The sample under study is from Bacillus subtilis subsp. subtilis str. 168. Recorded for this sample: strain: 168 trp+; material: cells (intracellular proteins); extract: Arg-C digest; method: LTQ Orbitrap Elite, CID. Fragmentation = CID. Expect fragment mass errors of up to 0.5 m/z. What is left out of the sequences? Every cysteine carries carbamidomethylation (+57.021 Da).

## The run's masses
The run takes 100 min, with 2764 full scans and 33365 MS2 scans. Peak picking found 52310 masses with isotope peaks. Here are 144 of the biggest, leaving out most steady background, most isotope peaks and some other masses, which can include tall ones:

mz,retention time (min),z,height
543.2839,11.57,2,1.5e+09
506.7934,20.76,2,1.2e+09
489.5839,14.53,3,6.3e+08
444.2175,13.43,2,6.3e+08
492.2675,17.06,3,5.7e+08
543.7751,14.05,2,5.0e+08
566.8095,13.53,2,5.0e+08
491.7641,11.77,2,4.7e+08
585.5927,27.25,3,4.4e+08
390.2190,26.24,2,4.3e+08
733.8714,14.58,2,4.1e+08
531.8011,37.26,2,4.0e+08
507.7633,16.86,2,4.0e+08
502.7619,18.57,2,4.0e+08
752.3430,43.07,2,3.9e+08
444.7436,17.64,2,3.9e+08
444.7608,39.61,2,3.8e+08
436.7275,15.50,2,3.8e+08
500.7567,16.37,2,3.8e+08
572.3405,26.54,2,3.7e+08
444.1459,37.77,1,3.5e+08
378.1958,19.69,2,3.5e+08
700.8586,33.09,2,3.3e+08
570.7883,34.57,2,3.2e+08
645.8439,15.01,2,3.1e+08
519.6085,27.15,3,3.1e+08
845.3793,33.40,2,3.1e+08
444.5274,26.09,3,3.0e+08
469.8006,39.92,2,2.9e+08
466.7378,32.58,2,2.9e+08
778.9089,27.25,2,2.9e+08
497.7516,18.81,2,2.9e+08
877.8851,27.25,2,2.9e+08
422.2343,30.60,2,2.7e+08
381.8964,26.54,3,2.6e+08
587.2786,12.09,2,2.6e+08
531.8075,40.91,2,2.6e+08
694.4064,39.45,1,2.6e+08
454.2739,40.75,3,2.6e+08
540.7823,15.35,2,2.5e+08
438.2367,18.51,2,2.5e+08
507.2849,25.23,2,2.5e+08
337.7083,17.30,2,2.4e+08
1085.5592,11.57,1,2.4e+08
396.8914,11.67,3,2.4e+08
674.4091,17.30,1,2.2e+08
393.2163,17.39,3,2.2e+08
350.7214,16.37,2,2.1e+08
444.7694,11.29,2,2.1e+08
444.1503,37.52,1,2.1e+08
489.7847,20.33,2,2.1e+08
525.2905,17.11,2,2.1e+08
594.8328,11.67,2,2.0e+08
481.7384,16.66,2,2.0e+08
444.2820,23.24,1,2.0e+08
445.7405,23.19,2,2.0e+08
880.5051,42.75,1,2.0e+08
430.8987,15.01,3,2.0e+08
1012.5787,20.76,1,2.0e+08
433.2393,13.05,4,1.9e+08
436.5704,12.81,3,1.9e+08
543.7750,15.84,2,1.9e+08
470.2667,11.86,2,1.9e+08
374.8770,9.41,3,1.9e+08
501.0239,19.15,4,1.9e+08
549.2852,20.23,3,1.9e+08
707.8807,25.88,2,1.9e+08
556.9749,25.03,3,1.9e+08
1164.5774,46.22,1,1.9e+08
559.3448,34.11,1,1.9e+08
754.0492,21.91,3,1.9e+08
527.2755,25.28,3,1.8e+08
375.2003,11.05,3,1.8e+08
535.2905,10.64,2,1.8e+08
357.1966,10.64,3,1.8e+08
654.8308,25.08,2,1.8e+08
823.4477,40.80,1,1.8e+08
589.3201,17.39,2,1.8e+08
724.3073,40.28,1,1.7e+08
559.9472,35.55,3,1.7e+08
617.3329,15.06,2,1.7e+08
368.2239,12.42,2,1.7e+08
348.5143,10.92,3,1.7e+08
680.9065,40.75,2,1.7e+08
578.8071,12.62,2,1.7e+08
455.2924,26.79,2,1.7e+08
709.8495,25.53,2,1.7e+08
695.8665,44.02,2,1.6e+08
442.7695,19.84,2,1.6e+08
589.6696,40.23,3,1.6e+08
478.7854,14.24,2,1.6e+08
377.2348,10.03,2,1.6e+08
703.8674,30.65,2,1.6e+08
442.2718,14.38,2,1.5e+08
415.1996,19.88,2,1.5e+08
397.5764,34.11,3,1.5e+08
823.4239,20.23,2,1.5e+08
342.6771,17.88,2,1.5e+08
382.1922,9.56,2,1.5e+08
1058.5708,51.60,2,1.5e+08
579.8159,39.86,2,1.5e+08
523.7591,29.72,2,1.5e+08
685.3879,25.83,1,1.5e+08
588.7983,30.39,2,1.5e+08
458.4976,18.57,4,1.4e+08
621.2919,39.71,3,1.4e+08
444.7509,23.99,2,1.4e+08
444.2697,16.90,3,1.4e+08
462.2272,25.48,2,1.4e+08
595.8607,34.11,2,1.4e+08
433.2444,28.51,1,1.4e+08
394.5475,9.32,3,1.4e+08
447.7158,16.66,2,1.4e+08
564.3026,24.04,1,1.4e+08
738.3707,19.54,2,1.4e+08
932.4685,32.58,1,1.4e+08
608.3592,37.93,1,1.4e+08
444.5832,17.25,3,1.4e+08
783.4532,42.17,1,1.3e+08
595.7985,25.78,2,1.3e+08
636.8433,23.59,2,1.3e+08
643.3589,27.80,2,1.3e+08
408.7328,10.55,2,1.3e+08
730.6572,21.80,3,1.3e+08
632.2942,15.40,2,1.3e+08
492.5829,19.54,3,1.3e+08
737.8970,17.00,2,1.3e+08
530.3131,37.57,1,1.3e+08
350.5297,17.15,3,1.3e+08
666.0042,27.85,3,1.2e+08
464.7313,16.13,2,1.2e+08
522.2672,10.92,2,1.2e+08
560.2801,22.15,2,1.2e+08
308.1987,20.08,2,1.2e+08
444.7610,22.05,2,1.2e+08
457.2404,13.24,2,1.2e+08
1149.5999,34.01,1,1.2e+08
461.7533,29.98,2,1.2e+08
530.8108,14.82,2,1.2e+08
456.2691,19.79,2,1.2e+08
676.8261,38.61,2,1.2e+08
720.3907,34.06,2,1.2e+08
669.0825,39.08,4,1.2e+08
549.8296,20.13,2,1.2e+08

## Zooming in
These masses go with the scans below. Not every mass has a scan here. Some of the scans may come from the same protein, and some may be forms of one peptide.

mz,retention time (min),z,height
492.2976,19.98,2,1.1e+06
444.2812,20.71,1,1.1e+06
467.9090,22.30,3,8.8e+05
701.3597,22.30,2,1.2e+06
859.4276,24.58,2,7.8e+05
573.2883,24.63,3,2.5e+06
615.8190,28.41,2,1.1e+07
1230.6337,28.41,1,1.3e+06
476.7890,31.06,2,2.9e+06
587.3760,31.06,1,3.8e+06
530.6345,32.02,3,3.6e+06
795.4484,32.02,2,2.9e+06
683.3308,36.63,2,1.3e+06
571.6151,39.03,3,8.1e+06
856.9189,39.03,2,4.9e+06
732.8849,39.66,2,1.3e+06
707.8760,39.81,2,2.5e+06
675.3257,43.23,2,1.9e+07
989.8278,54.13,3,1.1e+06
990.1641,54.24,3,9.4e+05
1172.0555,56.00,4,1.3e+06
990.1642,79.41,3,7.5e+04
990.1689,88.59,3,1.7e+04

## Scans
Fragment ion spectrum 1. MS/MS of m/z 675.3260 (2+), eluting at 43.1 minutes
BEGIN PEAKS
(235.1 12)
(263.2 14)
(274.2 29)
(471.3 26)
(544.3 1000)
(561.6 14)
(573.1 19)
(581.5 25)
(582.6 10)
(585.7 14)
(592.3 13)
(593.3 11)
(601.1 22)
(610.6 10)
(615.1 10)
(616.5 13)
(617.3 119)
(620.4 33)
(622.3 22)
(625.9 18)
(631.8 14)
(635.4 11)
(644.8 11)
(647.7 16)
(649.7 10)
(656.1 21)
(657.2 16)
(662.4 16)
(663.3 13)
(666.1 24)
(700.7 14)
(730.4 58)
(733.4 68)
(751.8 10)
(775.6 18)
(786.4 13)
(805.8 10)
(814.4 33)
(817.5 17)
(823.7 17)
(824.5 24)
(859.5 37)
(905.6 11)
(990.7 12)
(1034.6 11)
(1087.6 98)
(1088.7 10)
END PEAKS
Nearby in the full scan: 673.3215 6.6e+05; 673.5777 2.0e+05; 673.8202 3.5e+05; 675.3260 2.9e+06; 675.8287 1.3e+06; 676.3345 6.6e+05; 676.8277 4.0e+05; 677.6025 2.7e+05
First choice: VYPMEIPMDVR - 99%
From: Uncharacterized protein YtmB (ytmB, O34365)
Annotated peaks:
BEGIN PEAKS
(235.1 12) [none]
(263.2 14) [none]
(274.2 29) [y2]
(471.3 26) [none]
(544.3 1000) [y9++]
(561.6 14) [none]
(573.1 19) [none]
(581.5 25) [none]
(582.6 10) [none]
(585.7 14) [none]
(592.3 13) [none]
(593.3 11) [none]
(601.1 22) [none]
(610.6 10) [none]
(615.1 10) [none]
(616.5 13) [none]
(617.3 119) [y5]
(620.4 33) [b5]
(622.3 22) [none]
(625.9 18) [none]
(631.8 14) [none]
(635.4 11) [none]
(644.8 11) [none]
(647.7 16) [none]
(649.7 10) [none]
(656.1 21) [none]
(657.2 16) [none]
(662.4 16) [none]
(663.3 13) [none]
(666.1 24) [none]
(700.7 14) [none]
(730.4 58) [y6]
(733.4 68) [b6]
(751.8 10) [none]
(775.6 18) [none]
(786.4 13) [none]
(805.8 10) [none]
(814.4 33) [none]
(817.5 17) [none]
(823.7 17) [none]
(824.5 24) [none]
(859.5 37) [y7]
(905.6 11) [none]
(990.7 12) [none]
(1034.6 11) [none]
(1087.6 98) [y9]
(1088.7 10) [y9 M+1]
END PEAKS

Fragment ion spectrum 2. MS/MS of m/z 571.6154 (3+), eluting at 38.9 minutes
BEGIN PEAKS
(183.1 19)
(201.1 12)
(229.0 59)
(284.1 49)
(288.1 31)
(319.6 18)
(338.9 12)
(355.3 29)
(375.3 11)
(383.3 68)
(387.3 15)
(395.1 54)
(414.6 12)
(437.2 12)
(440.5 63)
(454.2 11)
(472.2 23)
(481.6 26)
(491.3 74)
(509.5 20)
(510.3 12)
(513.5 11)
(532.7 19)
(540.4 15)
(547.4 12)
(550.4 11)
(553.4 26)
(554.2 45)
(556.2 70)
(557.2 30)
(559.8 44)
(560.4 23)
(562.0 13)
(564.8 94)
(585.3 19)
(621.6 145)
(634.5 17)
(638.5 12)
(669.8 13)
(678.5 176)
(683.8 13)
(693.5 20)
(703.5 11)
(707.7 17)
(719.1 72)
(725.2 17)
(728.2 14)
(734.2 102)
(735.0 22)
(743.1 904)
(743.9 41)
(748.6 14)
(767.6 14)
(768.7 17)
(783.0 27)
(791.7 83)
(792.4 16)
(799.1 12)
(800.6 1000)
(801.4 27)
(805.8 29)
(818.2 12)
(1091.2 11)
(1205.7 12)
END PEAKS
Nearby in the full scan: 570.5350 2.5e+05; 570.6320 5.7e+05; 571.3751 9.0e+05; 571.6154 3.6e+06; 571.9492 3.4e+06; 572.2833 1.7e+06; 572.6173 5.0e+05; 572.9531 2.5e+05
First choice: IDENIFTLEKDGYR - 99%
From: Uncharacterized protein YtmB (ytmB, O34365)
Annotated peaks:
BEGIN PEAKS
(183.1 19) [none]
(201.1 12) [none]
(229.0 59) [b2]
(284.1 49) [none]
(288.1 31) [none]
(319.6 18) [none]
(338.9 12) [none]
(355.3 29) [none]
(375.3 11) [none]
(383.3 68) [none]
(387.3 15) [none]
(395.1 54) [y3]
(414.6 12) [none]
(437.2 12) [none]
(440.5 63) [none]
(454.2 11) [none]
(472.2 23) [b4]
(481.6 26) [none]
(491.3 74) [y8++]
(509.5 20) [none]
(510.3 12) [none]
(513.5 11) [none]
(532.7 19) [none]
(540.4 15) [none]
(547.4 12) [none]
(550.4 11) [none]
(553.4 26) [none]
(554.2 45) [none]
(556.2 70) [none]
(557.2 30) [none]
(559.8 44) [none]
(560.4 23) [none]
(562.0 13) [none]
(564.8 94) [y9++]
(585.3 19) [none]
(621.6 145) [y10++]
(634.5 17) [none]
(638.5 12) [none]
(669.8 13) [none]
(678.5 176) [y11++]
(683.8 13) [none]
(693.5 20) [none]
(703.5 11) [none]
(707.7 17) [none]
(719.1 72) [none]
(725.2 17) [none]
(728.2 14) [none]
(734.2 102) [y12-H2O++]
(735.0 22) [none]
(743.1 904) [y12++]
(743.9 41) [none]
(748.6 14) [none]
(767.6 14) [none]
(768.7 17) [none]
(783.0 27) [none]
(791.7 83) [y13-H2O++ or y13-NH3++]
(792.4 16) [none]
(799.1 12) [none]
(800.6 1000) [y13++]
(801.4 27) [none]
(805.8 29) [none]
(818.2 12) [none]
(1091.2 11) [none]
(1205.7 12) [none]
END PEAKS

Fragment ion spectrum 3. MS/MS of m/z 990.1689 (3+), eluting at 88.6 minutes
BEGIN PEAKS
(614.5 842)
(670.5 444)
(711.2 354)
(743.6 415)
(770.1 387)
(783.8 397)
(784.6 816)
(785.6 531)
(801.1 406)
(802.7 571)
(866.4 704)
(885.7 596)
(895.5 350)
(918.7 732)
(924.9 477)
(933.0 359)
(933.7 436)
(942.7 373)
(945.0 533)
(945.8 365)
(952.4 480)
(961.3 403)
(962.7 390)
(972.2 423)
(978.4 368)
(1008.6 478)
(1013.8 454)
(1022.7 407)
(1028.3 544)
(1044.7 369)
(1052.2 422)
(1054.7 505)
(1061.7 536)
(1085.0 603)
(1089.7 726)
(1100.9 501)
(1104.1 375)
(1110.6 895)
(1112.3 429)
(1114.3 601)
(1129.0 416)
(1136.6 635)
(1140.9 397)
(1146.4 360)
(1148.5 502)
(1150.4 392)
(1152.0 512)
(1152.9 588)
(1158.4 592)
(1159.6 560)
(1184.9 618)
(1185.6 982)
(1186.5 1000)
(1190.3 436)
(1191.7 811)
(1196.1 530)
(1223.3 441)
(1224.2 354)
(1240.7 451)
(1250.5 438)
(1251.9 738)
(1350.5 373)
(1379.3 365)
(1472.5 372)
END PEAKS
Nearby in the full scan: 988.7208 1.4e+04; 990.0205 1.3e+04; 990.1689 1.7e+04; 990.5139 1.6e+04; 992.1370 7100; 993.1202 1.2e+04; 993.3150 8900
First choice: unidentified

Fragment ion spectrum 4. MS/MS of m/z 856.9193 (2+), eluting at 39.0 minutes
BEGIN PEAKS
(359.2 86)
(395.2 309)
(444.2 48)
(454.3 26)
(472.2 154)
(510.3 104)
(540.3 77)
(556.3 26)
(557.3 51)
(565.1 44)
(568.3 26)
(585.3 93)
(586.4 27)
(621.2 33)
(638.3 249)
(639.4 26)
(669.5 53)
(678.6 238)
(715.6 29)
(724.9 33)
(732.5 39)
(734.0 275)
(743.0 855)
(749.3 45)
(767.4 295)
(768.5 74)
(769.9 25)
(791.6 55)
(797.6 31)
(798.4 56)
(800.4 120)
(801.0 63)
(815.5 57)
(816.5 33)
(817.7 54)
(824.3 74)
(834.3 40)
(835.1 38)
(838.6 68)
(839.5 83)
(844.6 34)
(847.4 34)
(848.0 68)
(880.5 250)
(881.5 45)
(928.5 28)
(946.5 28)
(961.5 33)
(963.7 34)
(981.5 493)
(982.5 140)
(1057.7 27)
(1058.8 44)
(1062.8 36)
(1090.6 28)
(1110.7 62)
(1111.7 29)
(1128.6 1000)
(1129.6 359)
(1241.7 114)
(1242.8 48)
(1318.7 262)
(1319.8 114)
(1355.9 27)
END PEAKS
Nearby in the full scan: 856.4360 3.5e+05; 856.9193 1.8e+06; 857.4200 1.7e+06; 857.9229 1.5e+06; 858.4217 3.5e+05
The same neutral mass as scan 2, in a different charge state and at about the same time. Recurring here: that scan's b4, y3, y11++, y12++ and y13++.
First choice: IDENIFTLEKDGYR - 99%
From: Uncharacterized protein YtmB (ytmB, O34365)
Annotated peaks:
BEGIN PEAKS
(359.2 86) [none]
(395.2 309) [y3]
(444.2 48) [a4]
(454.3 26) [b4-H2O]
(472.2 154) [b4]
(510.3 104) [y4]
(540.3 77) [none]
(556.3 26) [none]
(557.3 51) [a5]
(565.1 44) [none]
(568.3 26) [b5-NH3]
(585.3 93) [b5]
(586.4 27) [b5 M+1]
(621.2 33) [none]
(638.3 249) [y5]
(639.4 26) [y5 M+1]
(669.5 53) [none]
(678.6 238) [y11++]
(715.6 29) [none]
(724.9 33) [none]
(732.5 39) [b6]
(734.0 275) [y12-H2O++]
(743.0 855) [y12++]
(749.3 45) [y6-H2O]
(767.4 295) [y6]
(768.5 74) [y6 M+1]
(769.9 25) [none]
(791.6 55) [none]
(797.6 31) [none]
(798.4 56) [none]
(800.4 120) [y13++]
(801.0 63) [none]
(815.5 57) [b7-H2O]
(816.5 33) [none]
(817.7 54) [none]
(824.3 74) [none]
(834.3 40) [none]
(835.1 38) [none]
(838.6 68) [none]
(839.5 83) [none]
(844.6 34) [none]
(847.4 34) [none]
(848.0 68) [p-H2O++]
(880.5 250) [y7]
(881.5 45) [y7 M+1]
(928.5 28) [b8-H2O]
(946.5 28) [b8]
(961.5 33) [none]
(963.7 34) [none]
(981.5 493) [y8]
(982.5 140) [y8 M+1]
(1057.7 27) [b9-H2O]
(1058.8 44) [none]
(1062.8 36) [none]
(1090.6 28) [none]
(1110.7 62) [y9-H2O]
(1111.7 29) [none]
(1128.6 1000) [y9]
(1129.6 359) [y9 M+1]
(1241.7 114) [y10]
(1242.8 48) [y10 M+1]
(1318.7 262) [b11]
(1319.8 114) [b11 M+1]
(1355.9 27) [y11]
END PEAKS

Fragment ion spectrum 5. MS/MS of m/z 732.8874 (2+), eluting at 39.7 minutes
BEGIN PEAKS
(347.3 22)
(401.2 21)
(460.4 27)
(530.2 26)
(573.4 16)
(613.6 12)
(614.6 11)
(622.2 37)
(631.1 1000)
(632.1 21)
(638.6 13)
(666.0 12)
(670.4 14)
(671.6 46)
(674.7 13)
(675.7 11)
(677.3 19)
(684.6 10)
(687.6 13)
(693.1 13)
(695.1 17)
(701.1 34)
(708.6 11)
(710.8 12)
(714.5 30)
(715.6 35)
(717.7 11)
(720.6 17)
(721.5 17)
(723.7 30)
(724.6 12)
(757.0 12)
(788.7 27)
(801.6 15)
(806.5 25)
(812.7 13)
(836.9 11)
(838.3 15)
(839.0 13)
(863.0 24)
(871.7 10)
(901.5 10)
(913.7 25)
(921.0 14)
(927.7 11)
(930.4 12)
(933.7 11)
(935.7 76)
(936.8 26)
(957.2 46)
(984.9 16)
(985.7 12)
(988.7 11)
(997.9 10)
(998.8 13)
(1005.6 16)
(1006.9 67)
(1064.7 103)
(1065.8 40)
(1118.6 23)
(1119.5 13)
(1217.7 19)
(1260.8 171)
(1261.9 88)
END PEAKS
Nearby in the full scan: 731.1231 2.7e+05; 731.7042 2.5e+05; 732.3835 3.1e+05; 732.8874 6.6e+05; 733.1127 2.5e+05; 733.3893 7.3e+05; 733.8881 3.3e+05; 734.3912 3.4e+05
First choice: GM(+15.99)PVEFNTLIVTK - 99%
From: Uncharacterized protein YtmB (ytmB, O34365)
Annotated peaks:
BEGIN PEAKS
(347.3 22) [y3]
(401.2 21) [b4]
(460.4 27) [y4]
(530.2 26) [b5]
(573.4 16) [none]
(613.6 12) [none]
(614.6 11) [none]
(622.2 37) [none]
(631.1 1000) [y11++]
(632.1 21) [none]
(638.6 13) [none]
(666.0 12) [none]
(670.4 14) [none]
(671.6 46) [none]
(674.7 13) [none]
(675.7 11) [none]
(677.3 19) [none]
(684.6 10) [none]
(687.6 13) [none]
(693.1 13) [none]
(695.1 17) [none]
(701.1 34) [none]
(708.6 11) [none]
(710.8 12) [none]
(714.5 30) [none]
(715.6 35) [none]
(717.7 11) [none]
(720.6 17) [none]
(721.5 17) [none]
(723.7 30) [none]
(724.6 12) [none]
(757.0 12) [none]
(788.7 27) [y7]
(801.6 15) [none]
(806.5 25) [none]
(812.7 13) [none]
(836.9 11) [none]
(838.3 15) [none]
(839.0 13) [none]
(863.0 24) [none]
(871.7 10) [none]
(901.5 10) [none]
(913.7 25) [none]
(921.0 14) [none]
(927.7 11) [none]
(930.4 12) [none]
(933.7 11) [none]
(935.7 76) [y8]
(936.8 26) [y8 M+1]
(957.2 46) [none]
(984.9 16) [none]
(985.7 12) [none]
(988.7 11) [none]
(997.9 10) [none]
(998.8 13) [none]
(1005.6 16) [none]
(1006.9 67) [none]
(1064.7 103) [y9]
(1065.8 40) [y9 M+1]
(1118.6 23) [b10]
(1119.5 13) [b10 M+1]
(1217.7 19) [none]
(1260.8 171) [y11]
(1261.9 88) [y11 M+1]
END PEAKS

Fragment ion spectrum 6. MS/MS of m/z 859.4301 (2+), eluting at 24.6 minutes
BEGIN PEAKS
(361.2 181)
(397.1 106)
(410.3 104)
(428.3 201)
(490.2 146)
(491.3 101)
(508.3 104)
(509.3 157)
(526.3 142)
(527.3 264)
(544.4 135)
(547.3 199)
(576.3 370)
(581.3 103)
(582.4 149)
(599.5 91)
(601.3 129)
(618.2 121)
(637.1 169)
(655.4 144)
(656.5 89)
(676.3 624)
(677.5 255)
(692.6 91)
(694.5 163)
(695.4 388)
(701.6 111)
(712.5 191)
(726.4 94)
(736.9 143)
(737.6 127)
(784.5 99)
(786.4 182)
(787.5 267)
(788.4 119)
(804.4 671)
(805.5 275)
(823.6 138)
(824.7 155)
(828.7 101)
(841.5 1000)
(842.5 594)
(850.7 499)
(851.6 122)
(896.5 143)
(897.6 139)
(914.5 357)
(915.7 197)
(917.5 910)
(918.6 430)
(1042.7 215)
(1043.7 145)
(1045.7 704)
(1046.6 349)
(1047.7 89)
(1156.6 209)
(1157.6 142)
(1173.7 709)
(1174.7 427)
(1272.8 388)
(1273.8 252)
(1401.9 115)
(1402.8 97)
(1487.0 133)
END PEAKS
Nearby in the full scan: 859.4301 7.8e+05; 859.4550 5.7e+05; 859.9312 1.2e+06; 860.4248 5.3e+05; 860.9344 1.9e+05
First choice: SGTAEVQKLQWEEGR - 99%
From: Uncharacterized protein YtmB (ytmB, O34365)
Annotated peaks:
BEGIN PEAKS
(361.2 181) [y3]
(397.1 106) [none]
(410.3 104) [none]
(428.3 201) [b5-H2O]
(490.2 146) [y4]
(491.3 101) [none]
(508.3 104) [none]
(509.3 157) [none]
(526.3 142) [none]
(527.3 264) [b6-H2O]
(544.4 135) [none]
(547.3 199) [none]
(576.3 370) [none]
(581.3 103) [none]
(582.4 149) [none]
(599.5 91) [none]
(601.3 129) [none]
(618.2 121) [none]
(637.1 169) [y10++]
(655.4 144) [b7-H2O]
(656.5 89) [none]
(676.3 624) [y5]
(677.5 255) [y5 M+1]
(692.6 91) [none]
(694.5 163) [none]
(695.4 388) [none]
(701.6 111) [y11++]
(712.5 191) [none]
(726.4 94) [none]
(736.9 143) [y12++]
(737.6 127) [none]
(784.5 99) [b8-NH3]
(786.4 182) [y6-H2O]
(787.5 267) [none]
(788.4 119) [none]
(804.4 671) [y6]
(805.5 275) [y6 M+1]
(823.6 138) [none]
(824.7 155) [none]
(828.7 101) [none]
(841.5 1000) [none]
(842.5 594) [none]
(850.7 499) [p-H2O++]
(851.6 122) [none]
(896.5 143) [b9-H2O]
(897.6 139) [none]
(914.5 357) [b9]
(915.7 197) [b9 M+1]
(917.5 910) [y7]
(918.6 430) [y7 M+1]
(1042.7 215) [b10]
(1043.7 145) [b10 M+1]
(1045.7 704) [y8]
(1046.6 349) [y8 M+1]
(1047.7 89) [none]
(1156.6 209) [y9-NH3]
(1157.6 142) [y9-NH3 M+1]
(1173.7 709) [y9]
(1174.7 427) [y9 M+1]
(1272.8 388) [y10]
(1273.8 252) [y10 M+1]
(1401.9 115) [y11]
(1402.8 97) [y11 M+1]
(1487.0 133) [none]
END PEAKS

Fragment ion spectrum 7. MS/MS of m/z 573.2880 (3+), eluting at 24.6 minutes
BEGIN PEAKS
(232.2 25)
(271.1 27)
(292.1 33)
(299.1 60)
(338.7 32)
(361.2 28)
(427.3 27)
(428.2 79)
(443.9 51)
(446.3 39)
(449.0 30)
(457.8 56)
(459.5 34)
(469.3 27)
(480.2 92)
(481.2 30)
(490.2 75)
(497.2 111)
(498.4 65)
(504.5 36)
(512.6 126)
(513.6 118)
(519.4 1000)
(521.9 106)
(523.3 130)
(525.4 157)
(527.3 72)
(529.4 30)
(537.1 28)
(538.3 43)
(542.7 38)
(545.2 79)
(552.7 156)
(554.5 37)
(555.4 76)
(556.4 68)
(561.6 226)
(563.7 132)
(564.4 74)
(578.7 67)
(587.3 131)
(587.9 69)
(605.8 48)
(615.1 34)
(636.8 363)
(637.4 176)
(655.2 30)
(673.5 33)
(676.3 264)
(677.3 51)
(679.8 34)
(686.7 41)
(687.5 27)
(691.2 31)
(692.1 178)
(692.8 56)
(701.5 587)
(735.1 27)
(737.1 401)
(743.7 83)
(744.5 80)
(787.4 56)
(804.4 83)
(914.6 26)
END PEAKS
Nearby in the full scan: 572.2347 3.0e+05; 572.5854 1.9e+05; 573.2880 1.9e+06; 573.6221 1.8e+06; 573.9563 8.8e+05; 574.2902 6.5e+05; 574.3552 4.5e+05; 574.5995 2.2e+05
The same neutral mass as scan 6, in a different charge state and at about the same time. Shared peaks include that scan's b9, y3, y4, y5, y6, y10++, y11++ and y12++.
First choice: SGTAEVQKLQWEEGR - 99%
From: Uncharacterized protein YtmB (ytmB, O34365)
Annotated peaks:
BEGIN PEAKS
(232.2 25) [y2]
(271.1 27) [none]
(292.1 33) [none]
(299.1 60) [b4-H2O]
(338.7 32) [none]
(361.2 28) [y3]
(427.3 27) [none]
(428.2 79) [b5-H2O]
(443.9 51) [none]
(446.3 39) [b5]
(449.0 30) [none]
(457.8 56) [none]
(459.5 34) [none]
(469.3 27) [none]
(480.2 92) [none]
(481.2 30) [none]
(490.2 75) [y4]
(497.2 111) [none]
(498.4 65) [none]
(504.5 36) [none]
(512.6 126) [none]
(513.6 118) [none]
(519.4 1000) [none]
(521.9 106) [b10++]
(523.3 130) [y8++]
(525.4 157) [y13+++]
(527.3 72) [b6-H2O]
(529.4 30) [none]
(537.1 28) [none]
(538.3 43) [none]
(542.7 38) [none]
(545.2 79) [b6]
(552.7 156) [none]
(554.5 37) [none]
(555.4 76) [none]
(556.4 68) [none]
(561.6 226) [none]
(563.7 132) [none]
(564.4 74) [none]
(578.7 67) [none]
(587.3 131) [y9++]
(587.9 69) [none]
(605.8 48) [none]
(615.1 34) [none]
(636.8 363) [y10++]
(637.4 176) [none]
(655.2 30) [none]
(673.5 33) [b7]
(676.3 264) [y5]
(677.3 51) [y5 M+1]
(679.8 34) [none]
(686.7 41) [none]
(687.5 27) [none]
(691.2 31) [none]
(692.1 178) [none]
(692.8 56) [none]
(701.5 587) [y11++]
(735.1 27) [none]
(737.1 401) [y12++]
(743.7 83) [b13++]
(744.5 80) [none]
(787.4 56) [none]
(804.4 83) [y6]
(914.6 26) [b9]
END PEAKS

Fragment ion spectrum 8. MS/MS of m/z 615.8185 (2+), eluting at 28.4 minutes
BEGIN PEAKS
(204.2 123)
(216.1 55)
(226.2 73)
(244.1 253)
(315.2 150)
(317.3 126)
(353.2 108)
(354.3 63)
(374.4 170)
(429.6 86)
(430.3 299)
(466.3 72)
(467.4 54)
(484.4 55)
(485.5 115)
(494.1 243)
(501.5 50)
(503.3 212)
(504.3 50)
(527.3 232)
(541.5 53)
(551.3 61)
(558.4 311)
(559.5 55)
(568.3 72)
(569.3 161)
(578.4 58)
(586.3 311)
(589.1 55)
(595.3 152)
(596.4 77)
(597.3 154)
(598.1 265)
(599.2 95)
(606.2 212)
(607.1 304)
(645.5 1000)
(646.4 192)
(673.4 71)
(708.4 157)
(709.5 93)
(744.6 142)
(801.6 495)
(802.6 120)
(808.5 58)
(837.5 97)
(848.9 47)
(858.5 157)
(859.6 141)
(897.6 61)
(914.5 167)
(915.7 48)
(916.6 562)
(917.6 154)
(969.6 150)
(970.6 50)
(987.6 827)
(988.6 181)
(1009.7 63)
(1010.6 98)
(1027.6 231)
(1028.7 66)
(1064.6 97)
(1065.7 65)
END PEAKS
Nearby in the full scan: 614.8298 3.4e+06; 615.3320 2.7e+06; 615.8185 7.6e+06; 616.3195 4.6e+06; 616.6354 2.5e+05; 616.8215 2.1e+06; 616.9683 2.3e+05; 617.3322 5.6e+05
First choice: NEADGVSGAIIGK - 99%
From: 1-(5-phosphoribosyl)-5-[(5-phosphoribosylamino)methylideneamino] imidazole-4-carboxamide isomerase (hisA, O35006)
Annotated peaks:
BEGIN PEAKS
(204.2 123) [y2]
(216.1 55) [a2]
(226.2 73) [b2-H2O]
(244.1 253) [b2]
(315.2 150) [b3]
(317.3 126) [y3]
(353.2 108) [none]
(354.3 63) [none]
(374.4 170) [none]
(429.6 86) [none]
(430.3 299) [b4]
(466.3 72) [none]
(467.4 54) [none]
(484.4 55) [y5-NH3]
(485.5 115) [y11-H2O++]
(494.1 243) [none]
(501.5 50) [y5]
(503.3 212) [none]
(504.3 50) [none]
(527.3 232) [none]
(541.5 53) [none]
(551.3 61) [none]
(558.4 311) [y6]
(559.5 55) [y6 M+1]
(568.3 72) [b6-H2O]
(569.3 161) [b6-NH3]
(578.4 58) [none]
(586.3 311) [b6]
(589.1 55) [none]
(595.3 152) [none]
(596.4 77) [none]
(597.3 154) [none]
(598.1 265) [none]
(599.2 95) [none]
(606.2 212) [none]
(607.1 304) [p-H2O++]
(645.5 1000) [y7]
(646.4 192) [y7 M+1]
(673.4 71) [b7]
(708.4 157) [none]
(709.5 93) [none]
(744.6 142) [y8]
(801.6 495) [y9]
(802.6 120) [y9 M+1]
(808.5 58) [none]
(837.5 97) [none]
(848.9 47) [none]
(858.5 157) [none]
(859.6 141) [none]
(897.6 61) [none]
(914.5 167) [b10]
(915.7 48) [none]
(916.6 562) [y10]
(917.6 154) [y10 M+1]
(969.6 150) [y11-H2O]
(970.6 50) [none]
(987.6 827) [y11]
(988.6 181) [y11 M+1]
(1009.7 63) [b11-H2O]
(1010.6 98) [none]
(1027.6 231) [b11]
(1028.7 66) [b11 M+1]
(1064.6 97) [none]
(1065.7 65) [none]
END PEAKS

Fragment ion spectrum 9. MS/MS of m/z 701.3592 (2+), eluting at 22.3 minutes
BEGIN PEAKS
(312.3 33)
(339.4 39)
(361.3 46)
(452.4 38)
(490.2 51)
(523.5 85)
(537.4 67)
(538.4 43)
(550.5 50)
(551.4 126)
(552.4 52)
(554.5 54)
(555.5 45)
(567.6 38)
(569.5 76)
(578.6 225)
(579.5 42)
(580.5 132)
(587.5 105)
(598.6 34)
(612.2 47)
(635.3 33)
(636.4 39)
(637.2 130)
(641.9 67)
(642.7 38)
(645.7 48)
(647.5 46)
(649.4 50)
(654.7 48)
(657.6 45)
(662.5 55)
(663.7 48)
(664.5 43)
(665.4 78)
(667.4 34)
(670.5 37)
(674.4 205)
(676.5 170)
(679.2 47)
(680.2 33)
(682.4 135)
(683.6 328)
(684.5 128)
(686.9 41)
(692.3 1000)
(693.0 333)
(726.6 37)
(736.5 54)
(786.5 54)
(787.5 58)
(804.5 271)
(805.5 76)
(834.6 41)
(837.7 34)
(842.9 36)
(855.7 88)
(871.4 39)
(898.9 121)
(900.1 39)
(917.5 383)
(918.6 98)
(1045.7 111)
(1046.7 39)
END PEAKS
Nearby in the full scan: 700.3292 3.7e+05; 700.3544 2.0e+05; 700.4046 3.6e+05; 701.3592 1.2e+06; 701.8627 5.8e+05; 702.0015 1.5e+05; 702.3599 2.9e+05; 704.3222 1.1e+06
Against scan 7, the neutral mass is about 316.14 Da lighter. The peaks in common include scan 7's y3, y5, y6, y8++, y9++ and y10++. Moved by the same mass: scan 7's b9 to 598.6 (b5 here).
First choice: EVQKLQWEEGR - 99%
From: Uncharacterized protein YtmB (ytmB, O34365)
Annotated peaks:
BEGIN PEAKS
(312.3 33) [none]
(339.4 39) [b3-H2O]
(361.3 46) [y3]
(452.4 38) [none]
(490.2 51) [none]
(523.5 85) [y8++]
(537.4 67) [none]
(538.4 43) [none]
(550.5 50) [none]
(551.4 126) [none]
(552.4 52) [none]
(554.5 54) [none]
(555.5 45) [none]
(567.6 38) [none]
(569.5 76) [none]
(578.6 225) [y9-H2O++]
(579.5 42) [none]
(580.5 132) [b5-H2O]
(587.5 105) [y9++]
(598.6 34) [b5]
(612.2 47) [none]
(635.3 33) [none]
(636.4 39) [none]
(637.2 130) [y10++]
(641.9 67) [none]
(642.7 38) [none]
(645.7 48) [none]
(647.5 46) [none]
(649.4 50) [none]
(654.7 48) [none]
(657.6 45) [none]
(662.5 55) [none]
(663.7 48) [none]
(664.5 43) [none]
(665.4 78) [none]
(667.4 34) [none]
(670.5 37) [none]
(674.4 205) [none]
(676.5 170) [y5]
(679.2 47) [none]
(680.2 33) [none]
(682.4 135) [none]
(683.6 328) [none]
(684.5 128) [none]
(686.9 41) [none]
(692.3 1000) [p-H2O++]
(693.0 333) [none]
(726.6 37) [b6]
(736.5 54) [none]
(786.5 54) [y6-H2O]
(787.5 58) [y6-NH3]
(804.5 271) [y6]
(805.5 76) [y6 M+1]
(834.6 41) [none]
(837.7 34) [none]
(842.9 36) [none]
(855.7 88) [none]
(871.4 39) [none]
(898.9 121) [none]
(900.1 39) [none]
(917.5 383) [y7]
(918.6 98) [y7 M+1]
(1045.7 111) [y8]
(1046.7 39) [y8 M+1]
END PEAKS

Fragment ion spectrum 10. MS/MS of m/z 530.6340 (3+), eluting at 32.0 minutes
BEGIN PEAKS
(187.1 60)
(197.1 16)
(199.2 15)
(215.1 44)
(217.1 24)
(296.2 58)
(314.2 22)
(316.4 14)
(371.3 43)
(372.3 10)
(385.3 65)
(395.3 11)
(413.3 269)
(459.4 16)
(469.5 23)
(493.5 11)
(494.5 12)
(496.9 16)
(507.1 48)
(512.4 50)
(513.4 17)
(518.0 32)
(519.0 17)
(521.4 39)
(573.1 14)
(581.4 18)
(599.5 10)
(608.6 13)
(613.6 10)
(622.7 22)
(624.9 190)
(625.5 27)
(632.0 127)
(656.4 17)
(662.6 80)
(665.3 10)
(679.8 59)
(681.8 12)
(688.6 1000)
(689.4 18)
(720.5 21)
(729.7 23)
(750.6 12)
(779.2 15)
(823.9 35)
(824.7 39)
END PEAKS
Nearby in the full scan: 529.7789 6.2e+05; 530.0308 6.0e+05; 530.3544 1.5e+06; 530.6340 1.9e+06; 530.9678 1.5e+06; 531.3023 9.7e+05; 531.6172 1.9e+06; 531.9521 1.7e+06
First choice: TIITYKLTSLHSVN - 65% / TLITYKLTSLHSVN - 35%
From: Uncharacterized protein YtmB (ytmB, O34365)
Annotated peaks for the first candidate:
BEGIN PEAKS
(187.1 60) [a2]
(197.1 16) [none]
(199.2 15) [none]
(215.1 44) [none]
(217.1 24) [none]
(296.2 58) [none]
(314.2 22) [none]
(316.4 14) [none]
(371.3 43) [none]
(372.3 10) [none]
(385.3 65) [none]
(395.3 11) [none]
(413.3 269) [none]
(459.4 16) [none]
(469.5 23) [none]
(493.5 11) [none]
(494.5 12) [none]
(496.9 16) [none]
(507.1 48) [none]
(512.4 50) [none]
(513.4 17) [none]
(518.0 32) [none]
(519.0 17) [none]
(521.4 39) [none]
(573.1 14) [none]
(581.4 18) [none]
(599.5 10) [none]
(608.6 13) [none]
(613.6 10) [none]
(622.7 22) [none]
(624.9 190) [none]
(625.5 27) [none]
(632.0 127) [y11++]
(656.4 17) [none]
(662.6 80) [none]
(665.3 10) [none]
(679.8 59) [none]
(681.8 12) [none]
(688.6 1000) [y12++]
(689.4 18) [none]
(720.5 21) [b6]
(729.7 23) [b13++]
(750.6 12) [none]
(779.2 15) [none]
(823.9 35) [none]
(824.7 39) [none]
END PEAKS

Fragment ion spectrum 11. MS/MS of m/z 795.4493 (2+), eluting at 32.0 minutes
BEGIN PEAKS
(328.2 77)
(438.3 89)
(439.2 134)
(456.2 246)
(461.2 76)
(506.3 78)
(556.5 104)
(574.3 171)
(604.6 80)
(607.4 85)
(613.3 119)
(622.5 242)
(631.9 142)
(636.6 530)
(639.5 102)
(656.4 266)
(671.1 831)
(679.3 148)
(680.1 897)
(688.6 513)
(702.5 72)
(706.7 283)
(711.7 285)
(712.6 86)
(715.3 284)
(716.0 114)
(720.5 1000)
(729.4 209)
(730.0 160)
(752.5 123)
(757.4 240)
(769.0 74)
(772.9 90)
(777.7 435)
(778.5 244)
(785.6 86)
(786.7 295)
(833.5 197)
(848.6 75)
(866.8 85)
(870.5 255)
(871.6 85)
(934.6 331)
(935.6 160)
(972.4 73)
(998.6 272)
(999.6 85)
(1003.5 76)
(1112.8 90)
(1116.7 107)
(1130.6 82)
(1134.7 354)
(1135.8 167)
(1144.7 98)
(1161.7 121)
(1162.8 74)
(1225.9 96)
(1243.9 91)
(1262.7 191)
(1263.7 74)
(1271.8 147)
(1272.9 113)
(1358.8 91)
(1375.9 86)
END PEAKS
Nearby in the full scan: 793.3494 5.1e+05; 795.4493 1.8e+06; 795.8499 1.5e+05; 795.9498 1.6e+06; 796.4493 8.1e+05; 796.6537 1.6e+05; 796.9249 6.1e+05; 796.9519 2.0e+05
First choice: TIITYKLTSLHSVN - 65% / TLITYKLTSLHSVN - 35%
From: Uncharacterized protein YtmB (ytmB, O34365)
Annotated peaks for the first candidate:
BEGIN PEAKS
(328.2 77) [b3]
(438.3 89) [y4-H2O]
(439.2 134) [y4-NH3]
(456.2 246) [y4]
(461.2 76) [none]
(506.3 78) [none]
(556.5 104) [none]
(574.3 171) [none]
(604.6 80) [none]
(607.4 85) [none]
(613.3 119) [none]
(622.5 242) [none]
(631.9 142) [y11++]
(636.6 530) [b11++]
(639.5 102) [none]
(656.4 266) [y6]
(671.1 831) [b12-H2O++]
(679.3 148) [none]
(680.1 897) [b12++]
(688.6 513) [y12++]
(702.5 72) [b6-H2O]
(706.7 283) [none]
(711.7 285) [none]
(712.6 86) [none]
(715.3 284) [none]
(716.0 114) [none]
(720.5 1000) [b6]
(729.4 209) [none]
(730.0 160) [none]
(752.5 123) [none]
(757.4 240) [y7]
(769.0 74) [none]
(772.9 90) [none]
(777.7 435) [none]
(778.5 244) [none]
(785.6 86) [none]
(786.7 295) [p-H2O++]
(833.5 197) [b7]
(848.6 75) [none]
(866.8 85) [none]
(870.5 255) [y8]
(871.6 85) [y8 M+1]
(934.6 331) [b8]
(935.6 160) [b8 M+1]
(972.4 73) [none]
(998.6 272) [y9]
(999.6 85) [y9 M+1]
(1003.5 76) [b9-H2O]
(1112.8 90) [none]
(1116.7 107) [b10-H2O]
(1130.6 82) [none]
(1134.7 354) [b10]
(1135.8 167) [b10 M+1]
(1144.7 98) [y10-NH3]
(1161.7 121) [y10]
(1162.8 74) [y10 M+1]
(1225.9 96) [none]
(1243.9 91) [none]
(1262.7 191) [y11]
(1263.7 74) [y11 M+1]
(1271.8 147) [b11]
(1272.9 113) [b11 M+1]
(1358.8 91) [b12 or y12-NH3]
(1375.9 86) [y12]
END PEAKS

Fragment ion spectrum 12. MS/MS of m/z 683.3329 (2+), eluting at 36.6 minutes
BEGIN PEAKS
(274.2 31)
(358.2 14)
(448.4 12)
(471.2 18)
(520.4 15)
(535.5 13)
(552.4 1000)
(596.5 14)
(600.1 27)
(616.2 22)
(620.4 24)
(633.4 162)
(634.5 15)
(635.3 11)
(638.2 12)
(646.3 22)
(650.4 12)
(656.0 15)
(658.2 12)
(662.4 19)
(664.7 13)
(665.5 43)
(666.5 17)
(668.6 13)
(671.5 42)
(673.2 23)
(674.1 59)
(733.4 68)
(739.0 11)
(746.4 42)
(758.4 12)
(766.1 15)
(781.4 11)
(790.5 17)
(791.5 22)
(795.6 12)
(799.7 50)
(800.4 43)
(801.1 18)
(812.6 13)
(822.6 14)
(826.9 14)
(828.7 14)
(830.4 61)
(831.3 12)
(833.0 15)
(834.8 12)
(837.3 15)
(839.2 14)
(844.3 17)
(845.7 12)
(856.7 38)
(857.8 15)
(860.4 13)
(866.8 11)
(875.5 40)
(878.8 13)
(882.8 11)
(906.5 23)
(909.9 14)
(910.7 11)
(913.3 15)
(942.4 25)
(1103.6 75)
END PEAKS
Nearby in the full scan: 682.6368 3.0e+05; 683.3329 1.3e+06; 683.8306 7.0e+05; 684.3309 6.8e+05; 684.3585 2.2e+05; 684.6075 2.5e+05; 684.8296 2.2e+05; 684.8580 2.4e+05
Relative to scan 1, the neutral mass is about 16.01 Da heavier. The peaks in common include that scan's b5, b6 and y2. Moved by the same mass, divided by the ion's charge: that scan's y5 to 633.4, y6 to 746.4, y7 to 875.5, y9 to 1103.6, y9++ to 552.4.
First choice: VYPMEIPM(+15.99)DVR - 99%
From: Uncharacterized protein YtmB (ytmB, O34365)
Annotated peaks:
BEGIN PEAKS
(274.2 31) [y2]
(358.2 14) [none]
(448.4 12) [none]
(471.2 18) [none]
(520.4 15) [none]
(535.5 13) [none]
(552.4 1000) [y9++]
(596.5 14) [none]
(600.1 27) [none]
(616.2 22) [none]
(620.4 24) [b5]
(633.4 162) [y5]
(634.5 15) [y5 M+1]
(635.3 11) [none]
(638.2 12) [none]
(646.3 22) [none]
(650.4 12) [none]
(656.0 15) [none]
(658.2 12) [none]
(662.4 19) [none]
(664.7 13) [none]
(665.5 43) [none]
(666.5 17) [none]
(668.6 13) [none]
(671.5 42) [none]
(673.2 23) [none]
(674.1 59) [none]
(733.4 68) [b6]
(739.0 11) [none]
(746.4 42) [y6]
(758.4 12) [none]
(766.1 15) [none]
(781.4 11) [none]
(790.5 17) [none]
(791.5 22) [none]
(795.6 12) [none]
(799.7 50) [none]
(800.4 43) [none]
(801.1 18) [none]
(812.6 13) [none]
(822.6 14) [none]
(826.9 14) [none]
(828.7 14) [none]
(830.4 61) [b7]
(831.3 12) [b7 M+1]
(833.0 15) [none]
(834.8 12) [none]
(837.3 15) [none]
(839.2 14) [none]
(844.3 17) [none]
(845.7 12) [none]
(856.7 38) [none]
(857.8 15) [none]
(860.4 13) [none]
(866.8 11) [none]
(875.5 40) [y7]
(878.8 13) [none]
(882.8 11) [none]
(906.5 23) [none]
(909.9 14) [none]
(910.7 11) [none]
(913.3 15) [none]
(942.4 25) [none]
(1103.6 75) [y9]
END PEAKS

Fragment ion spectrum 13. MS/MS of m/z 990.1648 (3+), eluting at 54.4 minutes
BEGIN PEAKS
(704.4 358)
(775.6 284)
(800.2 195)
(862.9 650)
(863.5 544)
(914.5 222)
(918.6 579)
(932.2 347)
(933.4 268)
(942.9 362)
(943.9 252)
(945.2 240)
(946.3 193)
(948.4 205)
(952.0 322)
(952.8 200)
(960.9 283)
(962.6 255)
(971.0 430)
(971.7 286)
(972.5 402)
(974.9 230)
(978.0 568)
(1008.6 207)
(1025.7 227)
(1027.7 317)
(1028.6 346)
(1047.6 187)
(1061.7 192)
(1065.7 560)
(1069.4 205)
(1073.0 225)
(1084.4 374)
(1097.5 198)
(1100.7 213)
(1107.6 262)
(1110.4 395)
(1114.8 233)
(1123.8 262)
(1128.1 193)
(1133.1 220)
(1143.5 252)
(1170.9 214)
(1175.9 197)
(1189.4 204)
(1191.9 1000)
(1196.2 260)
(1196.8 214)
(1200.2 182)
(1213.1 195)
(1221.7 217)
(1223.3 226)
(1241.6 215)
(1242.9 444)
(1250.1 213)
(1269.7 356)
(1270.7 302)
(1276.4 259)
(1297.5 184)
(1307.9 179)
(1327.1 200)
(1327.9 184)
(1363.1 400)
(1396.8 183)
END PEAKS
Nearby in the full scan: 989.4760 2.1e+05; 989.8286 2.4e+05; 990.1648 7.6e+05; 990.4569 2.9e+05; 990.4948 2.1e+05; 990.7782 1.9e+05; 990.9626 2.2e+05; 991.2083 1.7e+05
First choice: NEADGVSGAIIGKALYTNQFTLSEALER isolated at M+1 - 65% / N(+0.98)EADGVSGAIIGKALYTNQFTLSEALER - 30%
From: 1-(5-phosphoribosyl)-5-[(5-phosphoribosylamino)methylideneamino] imidazole-4-carboxamide isomerase (hisA, O35006)
Annotated peaks for the first candidate:
BEGIN PEAKS
(704.4 358) [y6]
(775.6 284) [none]
(800.2 195) [none]
(862.9 650) [none]
(863.5 544) [none]
(914.5 222) [b10]
(918.6 579) [y8]
(932.2 347) [none]
(933.4 268) [none]
(942.9 362) [y16++]
(943.9 252) [none]
(945.2 240) [none]
(946.3 193) [none]
(948.4 205) [none]
(952.0 322) [b19++ or y27+++]
(952.8 200) [none]
(960.9 283) [none]
(962.6 255) [none]
(971.0 430) [y17++]
(971.7 286) [none]
(972.5 402) [none]
(974.9 230) [none]
(978.0 568) [none]
(1008.6 207) [none]
(1025.7 227) [b20++]
(1027.7 317) [b11 or y18++]
(1028.6 346) [none]
(1047.6 187) [none]
(1061.7 192) [none]
(1065.7 560) [y9]
(1069.4 205) [none]
(1073.0 225) [none]
(1084.4 374) [y19++]
(1097.5 198) [none]
(1100.7 213) [none]
(1107.6 262) [none]
(1110.4 395) [none]
(1114.8 233) [none]
(1123.8 262) [none]
(1128.1 193) [none]
(1133.1 220) [none]
(1143.5 252) [none]
(1170.9 214) [none]
(1175.9 197) [none]
(1189.4 204) [none]
(1191.9 1000) [y22++]
(1196.2 260) [none]
(1196.8 214) [none]
(1200.2 182) [none]
(1213.1 195) [none]
(1221.7 217) [none]
(1223.3 226) [none]
(1241.6 215) [y23++]
(1242.9 444) [none]
(1250.1 213) [none]
(1269.7 356) [y24++]
(1270.7 302) [none]
(1276.4 259) [b25++]
(1297.5 184) [none]
(1307.9 179) [y11]
(1327.1 200) [none]
(1327.9 184) [none]
(1363.1 400) [y26++]
(1396.8 183) [b15]
END PEAKS

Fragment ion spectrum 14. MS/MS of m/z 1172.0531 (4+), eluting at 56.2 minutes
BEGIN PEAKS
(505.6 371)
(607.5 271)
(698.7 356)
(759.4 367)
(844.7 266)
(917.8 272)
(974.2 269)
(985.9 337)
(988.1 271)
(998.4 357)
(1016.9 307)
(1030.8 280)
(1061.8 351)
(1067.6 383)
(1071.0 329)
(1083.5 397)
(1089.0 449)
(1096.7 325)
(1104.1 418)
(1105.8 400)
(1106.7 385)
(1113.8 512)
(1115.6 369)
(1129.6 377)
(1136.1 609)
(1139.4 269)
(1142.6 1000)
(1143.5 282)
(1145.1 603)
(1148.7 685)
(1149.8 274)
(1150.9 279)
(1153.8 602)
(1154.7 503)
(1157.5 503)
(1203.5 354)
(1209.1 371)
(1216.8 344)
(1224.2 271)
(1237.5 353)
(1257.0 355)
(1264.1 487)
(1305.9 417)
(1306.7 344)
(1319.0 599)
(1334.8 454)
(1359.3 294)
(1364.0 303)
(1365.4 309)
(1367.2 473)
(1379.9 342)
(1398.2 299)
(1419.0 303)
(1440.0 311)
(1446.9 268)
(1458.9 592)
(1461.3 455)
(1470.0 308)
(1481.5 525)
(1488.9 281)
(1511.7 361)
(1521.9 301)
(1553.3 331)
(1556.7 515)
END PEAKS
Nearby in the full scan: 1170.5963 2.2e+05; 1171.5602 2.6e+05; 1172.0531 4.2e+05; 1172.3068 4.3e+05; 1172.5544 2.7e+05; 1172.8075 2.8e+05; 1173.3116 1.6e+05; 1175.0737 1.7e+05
First choice: unidentified

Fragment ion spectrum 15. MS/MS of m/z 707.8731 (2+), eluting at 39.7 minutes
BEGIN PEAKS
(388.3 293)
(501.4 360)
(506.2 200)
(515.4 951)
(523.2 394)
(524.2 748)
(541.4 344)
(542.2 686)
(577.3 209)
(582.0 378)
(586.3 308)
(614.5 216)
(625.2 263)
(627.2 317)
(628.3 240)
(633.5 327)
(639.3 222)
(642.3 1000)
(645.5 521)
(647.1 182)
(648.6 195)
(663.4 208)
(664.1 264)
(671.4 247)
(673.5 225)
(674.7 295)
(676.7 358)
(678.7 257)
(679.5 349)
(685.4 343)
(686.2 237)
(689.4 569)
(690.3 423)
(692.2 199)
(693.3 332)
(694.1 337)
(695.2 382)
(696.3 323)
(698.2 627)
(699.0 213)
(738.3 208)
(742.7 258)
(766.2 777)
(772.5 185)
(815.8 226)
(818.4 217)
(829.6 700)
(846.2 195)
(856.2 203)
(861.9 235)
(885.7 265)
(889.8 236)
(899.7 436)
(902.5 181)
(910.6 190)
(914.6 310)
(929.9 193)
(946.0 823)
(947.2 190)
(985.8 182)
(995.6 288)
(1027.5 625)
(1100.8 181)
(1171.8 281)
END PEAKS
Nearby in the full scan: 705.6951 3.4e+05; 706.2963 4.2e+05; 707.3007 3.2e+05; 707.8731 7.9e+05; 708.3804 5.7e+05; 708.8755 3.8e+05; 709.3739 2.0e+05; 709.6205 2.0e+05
Against scan 8, the neutral mass is about 184.11 Da heavier. Shared peaks include scan 8's b6, b7, b10 and b11. Moved by the same mass: scan 8's y2 to 388.3 (y4 here), y3 to 501.4 (y5 here), y5 to 685.4 (y7 here), y6 to 742.7 (y8 here), y7 to 829.6 (y9 here).
First choice: NEADGVSGAIIGKAL - 99%
From: 1-(5-phosphoribosyl)-5-[(5-phosphoribosylamino)methylideneamino] imidazole-4-carboxamide isomerase (hisA, O35006)
Annotated peaks:
BEGIN PEAKS
(388.3 293) [y4]
(501.4 360) [y5]
(506.2 200) [none]
(515.4 951) [none]
(523.2 394) [none]
(524.2 748) [none]
(541.4 344) [none]
(542.2 686) [none]
(577.3 209) [none]
(582.0 378) [none]
(586.3 308) [b6]
(614.5 216) [y6]
(625.2 263) [none]
(627.2 317) [none]
(628.3 240) [none]
(633.5 327) [none]
(639.3 222) [none]
(642.3 1000) [none]
(645.5 521) [none]
(647.1 182) [none]
(648.6 195) [none]
(663.4 208) [none]
(664.1 264) [none]
(671.4 247) [none]
(673.5 225) [b7]
(674.7 295) [none]
(676.7 358) [none]
(678.7 257) [none]
(679.5 349) [none]
(685.4 343) [y7]
(686.2 237) [none]
(689.4 569) [none]
(690.3 423) [none]
(692.2 199) [none]
(693.3 332) [none]
(694.1 337) [none]
(695.2 382) [none]
(696.3 323) [none]
(698.2 627) [none]
(699.0 213) [none]
(738.3 208) [none]
(742.7 258) [y8]
(766.2 777) [none]
(772.5 185) [none]
(815.8 226) [none]
(818.4 217) [none]
(829.6 700) [y9]
(846.2 195) [none]
(856.2 203) [none]
(861.9 235) [none]
(885.7 265) [none]
(889.8 236) [none]
(899.7 436) [none]
(902.5 181) [none]
(910.6 190) [y10-H2O]
(914.6 310) [b10]
(929.9 193) [none]
(946.0 823) [none]
(947.2 190) [none]
(985.8 182) [y11]
(995.6 288) [none]
(1027.5 625) [b11]
(1100.8 181) [y12]
(1171.8 281) [y13]
END PEAKS

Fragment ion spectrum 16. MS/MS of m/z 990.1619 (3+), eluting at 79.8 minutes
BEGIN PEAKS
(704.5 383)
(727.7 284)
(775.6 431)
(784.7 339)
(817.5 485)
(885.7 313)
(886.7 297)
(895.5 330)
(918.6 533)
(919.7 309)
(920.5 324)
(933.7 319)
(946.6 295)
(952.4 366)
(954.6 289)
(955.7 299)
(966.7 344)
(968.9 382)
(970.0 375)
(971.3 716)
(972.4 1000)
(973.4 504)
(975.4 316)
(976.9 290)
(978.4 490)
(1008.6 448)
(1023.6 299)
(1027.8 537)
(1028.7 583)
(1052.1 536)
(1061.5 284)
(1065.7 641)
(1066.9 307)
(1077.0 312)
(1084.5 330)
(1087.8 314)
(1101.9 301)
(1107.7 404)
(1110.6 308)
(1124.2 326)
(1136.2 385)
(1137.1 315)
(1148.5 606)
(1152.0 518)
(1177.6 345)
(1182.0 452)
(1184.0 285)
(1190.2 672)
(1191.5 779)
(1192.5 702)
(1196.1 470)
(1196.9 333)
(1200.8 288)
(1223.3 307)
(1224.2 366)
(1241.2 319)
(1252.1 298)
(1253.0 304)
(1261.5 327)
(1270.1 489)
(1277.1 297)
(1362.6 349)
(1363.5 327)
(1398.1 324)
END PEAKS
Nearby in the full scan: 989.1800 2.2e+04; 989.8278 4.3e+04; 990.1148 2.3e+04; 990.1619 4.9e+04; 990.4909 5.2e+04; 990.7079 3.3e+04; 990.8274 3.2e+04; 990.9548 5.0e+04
First choice: N(+0.98)EADGVSGAIIGKALYTNQFTLSEALER - 75% / NEADGVSGAIIGKALYTNQ(+0.98)FTLSEALER - 10% / another sequence or form - 15%
From: 1-(5-phosphoribosyl)-5-[(5-phosphoribosylamino)methylideneamino] imidazole-4-carboxamide isomerase (hisA, O35006)
Annotated peaks for the first candidate:
BEGIN PEAKS
(704.5 383) [y6]
(727.7 284) [none]
(775.6 431) [none]
(784.7 339) [none]
(817.5 485) [y7]
(885.7 313) [none]
(886.7 297) [none]
(895.5 330) [none]
(918.6 533) [y8]
(919.7 309) [y8 M+1]
(920.5 324) [none]
(933.7 319) [none]
(946.6 295) [none]
(952.4 366) [none]
(954.6 289) [none]
(955.7 299) [none]
(966.7 344) [none]
(968.9 382) [none]
(970.0 375) [none]
(971.3 716) [y17++]
(972.4 1000) [none]
(973.4 504) [none]
(975.4 316) [none]
(976.9 290) [none]
(978.4 490) [none]
(1008.6 448) [none]
(1023.6 299) [none]
(1027.8 537) [y18++]
(1028.7 583) [b11]
(1052.1 536) [none]
(1061.5 284) [none]
(1065.7 641) [y9]
(1066.9 307) [y9 M+1]
(1077.0 312) [none]
(1084.5 330) [y19++]
(1087.8 314) [none]
(1101.9 301) [none]
(1107.7 404) [none]
(1110.6 308) [none]
(1124.2 326) [none]
(1136.2 385) [none]
(1137.1 315) [none]
(1148.5 606) [y21++]
(1152.0 518) [none]
(1177.6 345) [none]
(1182.0 452) [none]
(1184.0 285) [none]
(1190.2 672) [none]
(1191.5 779) [none]
(1192.5 702) [none]
(1196.1 470) [none]
(1196.9 333) [none]
(1200.8 288) [none]
(1223.3 307) [none]
(1224.2 366) [none]
(1241.2 319) [b24++ or y23++]
(1252.1 298) [none]
(1253.0 304) [none]
(1261.5 327) [none]
(1270.1 489) [y24++]
(1277.1 297) [b25++]
(1362.6 349) [none]
(1363.5 327) [none]
(1398.1 324) [b27++]
END PEAKS

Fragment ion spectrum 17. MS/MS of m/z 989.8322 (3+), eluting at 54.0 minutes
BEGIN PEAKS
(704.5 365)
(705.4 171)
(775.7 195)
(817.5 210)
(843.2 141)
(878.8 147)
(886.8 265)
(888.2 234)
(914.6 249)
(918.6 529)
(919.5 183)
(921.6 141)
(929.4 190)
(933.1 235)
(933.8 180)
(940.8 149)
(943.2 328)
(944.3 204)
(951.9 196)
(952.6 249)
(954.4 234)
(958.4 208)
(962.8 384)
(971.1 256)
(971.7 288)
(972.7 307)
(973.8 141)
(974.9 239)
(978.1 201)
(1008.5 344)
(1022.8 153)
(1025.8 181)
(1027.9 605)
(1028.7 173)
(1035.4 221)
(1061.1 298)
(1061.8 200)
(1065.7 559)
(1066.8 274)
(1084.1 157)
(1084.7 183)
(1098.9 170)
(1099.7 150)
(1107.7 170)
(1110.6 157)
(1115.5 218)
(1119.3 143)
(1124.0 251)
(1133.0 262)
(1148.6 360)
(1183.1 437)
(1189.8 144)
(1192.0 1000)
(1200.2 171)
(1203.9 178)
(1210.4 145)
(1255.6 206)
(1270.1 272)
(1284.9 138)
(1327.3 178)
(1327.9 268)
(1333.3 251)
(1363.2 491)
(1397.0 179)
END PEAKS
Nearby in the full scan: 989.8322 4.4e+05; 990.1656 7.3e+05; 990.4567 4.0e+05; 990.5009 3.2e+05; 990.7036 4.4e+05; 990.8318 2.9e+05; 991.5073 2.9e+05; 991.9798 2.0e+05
First choice: NEADGVSGAIIGKALYTNQFTLSEALER - 99%
From: 1-(5-phosphoribosyl)-5-[(5-phosphoribosylamino)methylideneamino] imidazole-4-carboxamide isomerase (hisA, O35006)
Annotated peaks:
BEGIN PEAKS
(704.5 365) [y6]
(705.4 171) [y6 M+1]
(775.7 195) [none]
(817.5 210) [y7]
(843.2 141) [y14++]
(878.8 147) [y15++]
(886.8 265) [none]
(888.2 234) [b18++]
(914.6 249) [b10]
(918.6 529) [y8]
(919.5 183) [y8 M+1]
(921.6 141) [none]
(929.4 190) [none]
(933.1 235) [none]
(933.8 180) [none]
(940.8 149) [none]
(943.2 328) [none]
(944.3 204) [none]
(951.9 196) [none]
(952.6 249) [none]
(954.4 234) [none]
(958.4 208) [none]
(962.8 384) [none]
(971.1 256) [y17++]
(971.7 288) [none]
(972.7 307) [none]
(973.8 141) [none]
(974.9 239) [none]
(978.1 201) [none]
(1008.5 344) [none]
(1022.8 153) [none]
(1025.8 181) [b20++]
(1027.9 605) [y18++]
(1028.7 173) [none]
(1035.4 221) [none]
(1061.1 298) [none]
(1061.8 200) [none]
(1065.7 559) [y9]
(1066.8 274) [y9 M+1]
(1084.1 157) [none]
(1084.7 183) [none]
(1098.9 170) [none]
(1099.7 150) [none]
(1107.7 170) [none]
(1110.6 157) [none]
(1115.5 218) [none]
(1119.3 143) [none]
(1124.0 251) [none]
(1133.0 262) [b22++]
(1148.6 360) [y21++]
(1183.1 437) [none]
(1189.8 144) [none]
(1192.0 1000) [y22++]
(1200.2 171) [none]
(1203.9 178) [none]
(1210.4 145) [none]
(1255.6 206) [none]
(1270.1 272) [y24++]
(1284.9 138) [none]
(1327.3 178) [y25++]
(1327.9 268) [none]
(1333.3 251) [none]
(1363.2 491) [y26++]
(1397.0 179) [none]
END PEAKS

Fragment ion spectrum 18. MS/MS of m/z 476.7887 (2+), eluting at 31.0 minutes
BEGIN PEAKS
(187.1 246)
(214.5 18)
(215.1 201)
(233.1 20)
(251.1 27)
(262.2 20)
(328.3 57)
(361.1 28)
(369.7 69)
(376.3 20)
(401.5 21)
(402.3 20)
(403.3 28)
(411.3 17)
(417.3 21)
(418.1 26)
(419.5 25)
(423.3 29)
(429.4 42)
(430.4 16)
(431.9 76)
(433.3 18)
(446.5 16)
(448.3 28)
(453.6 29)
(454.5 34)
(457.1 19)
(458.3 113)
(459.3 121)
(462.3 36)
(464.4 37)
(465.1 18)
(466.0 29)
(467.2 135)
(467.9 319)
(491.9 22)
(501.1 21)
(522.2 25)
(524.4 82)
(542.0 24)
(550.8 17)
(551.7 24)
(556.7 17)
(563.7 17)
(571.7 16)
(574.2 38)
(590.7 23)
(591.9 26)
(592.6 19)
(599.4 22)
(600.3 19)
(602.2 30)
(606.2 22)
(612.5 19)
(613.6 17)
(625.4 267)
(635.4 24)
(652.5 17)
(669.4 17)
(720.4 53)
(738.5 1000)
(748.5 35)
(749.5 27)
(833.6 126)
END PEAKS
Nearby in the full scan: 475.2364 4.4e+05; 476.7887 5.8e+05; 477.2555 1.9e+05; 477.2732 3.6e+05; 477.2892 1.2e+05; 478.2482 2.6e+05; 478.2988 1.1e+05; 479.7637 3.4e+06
First choice: TIITYKLT - 75% / TLITYKLT - 20%
From: Uncharacterized protein YtmB (ytmB, O34365)
Annotated peaks for the first candidate:
BEGIN PEAKS
(187.1 246) [a2]
(214.5 18) [none]
(215.1 201) [b2]
(233.1 20) [none]
(251.1 27) [none]
(262.2 20) [none]
(328.3 57) [b3]
(361.1 28) [none]
(369.7 69) [none]
(376.3 20) [none]
(401.5 21) [none]
(402.3 20) [none]
(403.3 28) [none]
(411.3 17) [none]
(417.3 21) [none]
(418.1 26) [none]
(419.5 25) [none]
(423.3 29) [none]
(429.4 42) [b4]
(430.4 16) [b4 M+1]
(431.9 76) [none]
(433.3 18) [none]
(446.5 16) [none]
(448.3 28) [none]
(453.6 29) [none]
(454.5 34) [none]
(457.1 19) [none]
(458.3 113) [none]
(459.3 121) [none]
(462.3 36) [none]
(464.4 37) [none]
(465.1 18) [none]
(466.0 29) [none]
(467.2 135) [none]
(467.9 319) [p-H2O++]
(491.9 22) [none]
(501.1 21) [none]
(522.2 25) [none]
(524.4 82) [y4]
(542.0 24) [none]
(550.8 17) [none]
(551.7 24) [none]
(556.7 17) [none]
(563.7 17) [none]
(571.7 16) [none]
(574.2 38) [none]
(590.7 23) [none]
(591.9 26) [none]
(592.6 19) [none]
(599.4 22) [none]
(600.3 19) [none]
(602.2 30) [none]
(606.2 22) [none]
(612.5 19) [none]
(613.6 17) [none]
(625.4 267) [y5]
(635.4 24) [none]
(652.5 17) [none]
(669.4 17) [none]
(720.4 53) [none]
(738.5 1000) [y6]
(748.5 35) [none]
(749.5 27) [none]
(833.6 126) [b7]
END PEAKS

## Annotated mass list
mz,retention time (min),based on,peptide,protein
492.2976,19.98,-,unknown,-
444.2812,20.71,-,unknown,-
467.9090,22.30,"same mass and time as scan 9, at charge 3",EVQKLQWEEGR,ytmB
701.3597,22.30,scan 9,EVQKLQWEEGR,ytmB
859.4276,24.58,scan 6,SGTAEVQKLQWEEGR,ytmB
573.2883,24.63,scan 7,SGTAEVQKLQWEEGR,ytmB
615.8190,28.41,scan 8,NEADGVSGAIIGK,hisA
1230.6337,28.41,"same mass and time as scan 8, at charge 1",NEADGVSGAIIGK,hisA
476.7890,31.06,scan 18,TIITYKLT (I or L uncertain),ytmB
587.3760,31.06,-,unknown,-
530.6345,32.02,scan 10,TIITYKLTSLHSVN (I or L uncertain),ytmB
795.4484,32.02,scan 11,TIITYKLTSLHSVN (I or L uncertain),ytmB
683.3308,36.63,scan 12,VYPMEIPM(+15.99)DVR,ytmB
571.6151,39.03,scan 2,IDENIFTLEKDGYR,ytmB
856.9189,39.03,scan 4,IDENIFTLEKDGYR,ytmB
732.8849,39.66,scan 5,GM(+15.99)PVEFNTLIVTK,ytmB
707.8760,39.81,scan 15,NEADGVSGAIIGKAL,hisA
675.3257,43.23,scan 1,VYPMEIPMDVR,ytmB
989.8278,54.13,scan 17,NEADGVSGAIIGKALYTNQFTLSEALER,hisA
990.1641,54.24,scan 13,NEADGVSGAIIGKALYTNQFTLSEALER isolated at M+1 (uncertain),hisA
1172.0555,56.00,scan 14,unknown,-
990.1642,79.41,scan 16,N(+0.98)EADGVSGAIIGKALYTNQFTLSEALER (site uncertain),hisA
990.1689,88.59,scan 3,unknown,-

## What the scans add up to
- Scans 1, 2, 4, 5, 6, 7, 9, 10, 11, 12 and 18: 7 peptides of Uncharacterized protein YtmB (ytmB, O34365). These scans cover residues 2-14, 20-44 and 52-80 of its 80 residues.
- Scans 8, 13, 15, 16 and 17: 3 peptides of 1-(5-phosphoribosyl)-5-[(5-phosphoribosylamino)methylideneamino] imidazole-4-carboxamide isomerase (hisA, O35006). These scans cover residues 214-241 of its 245 residues.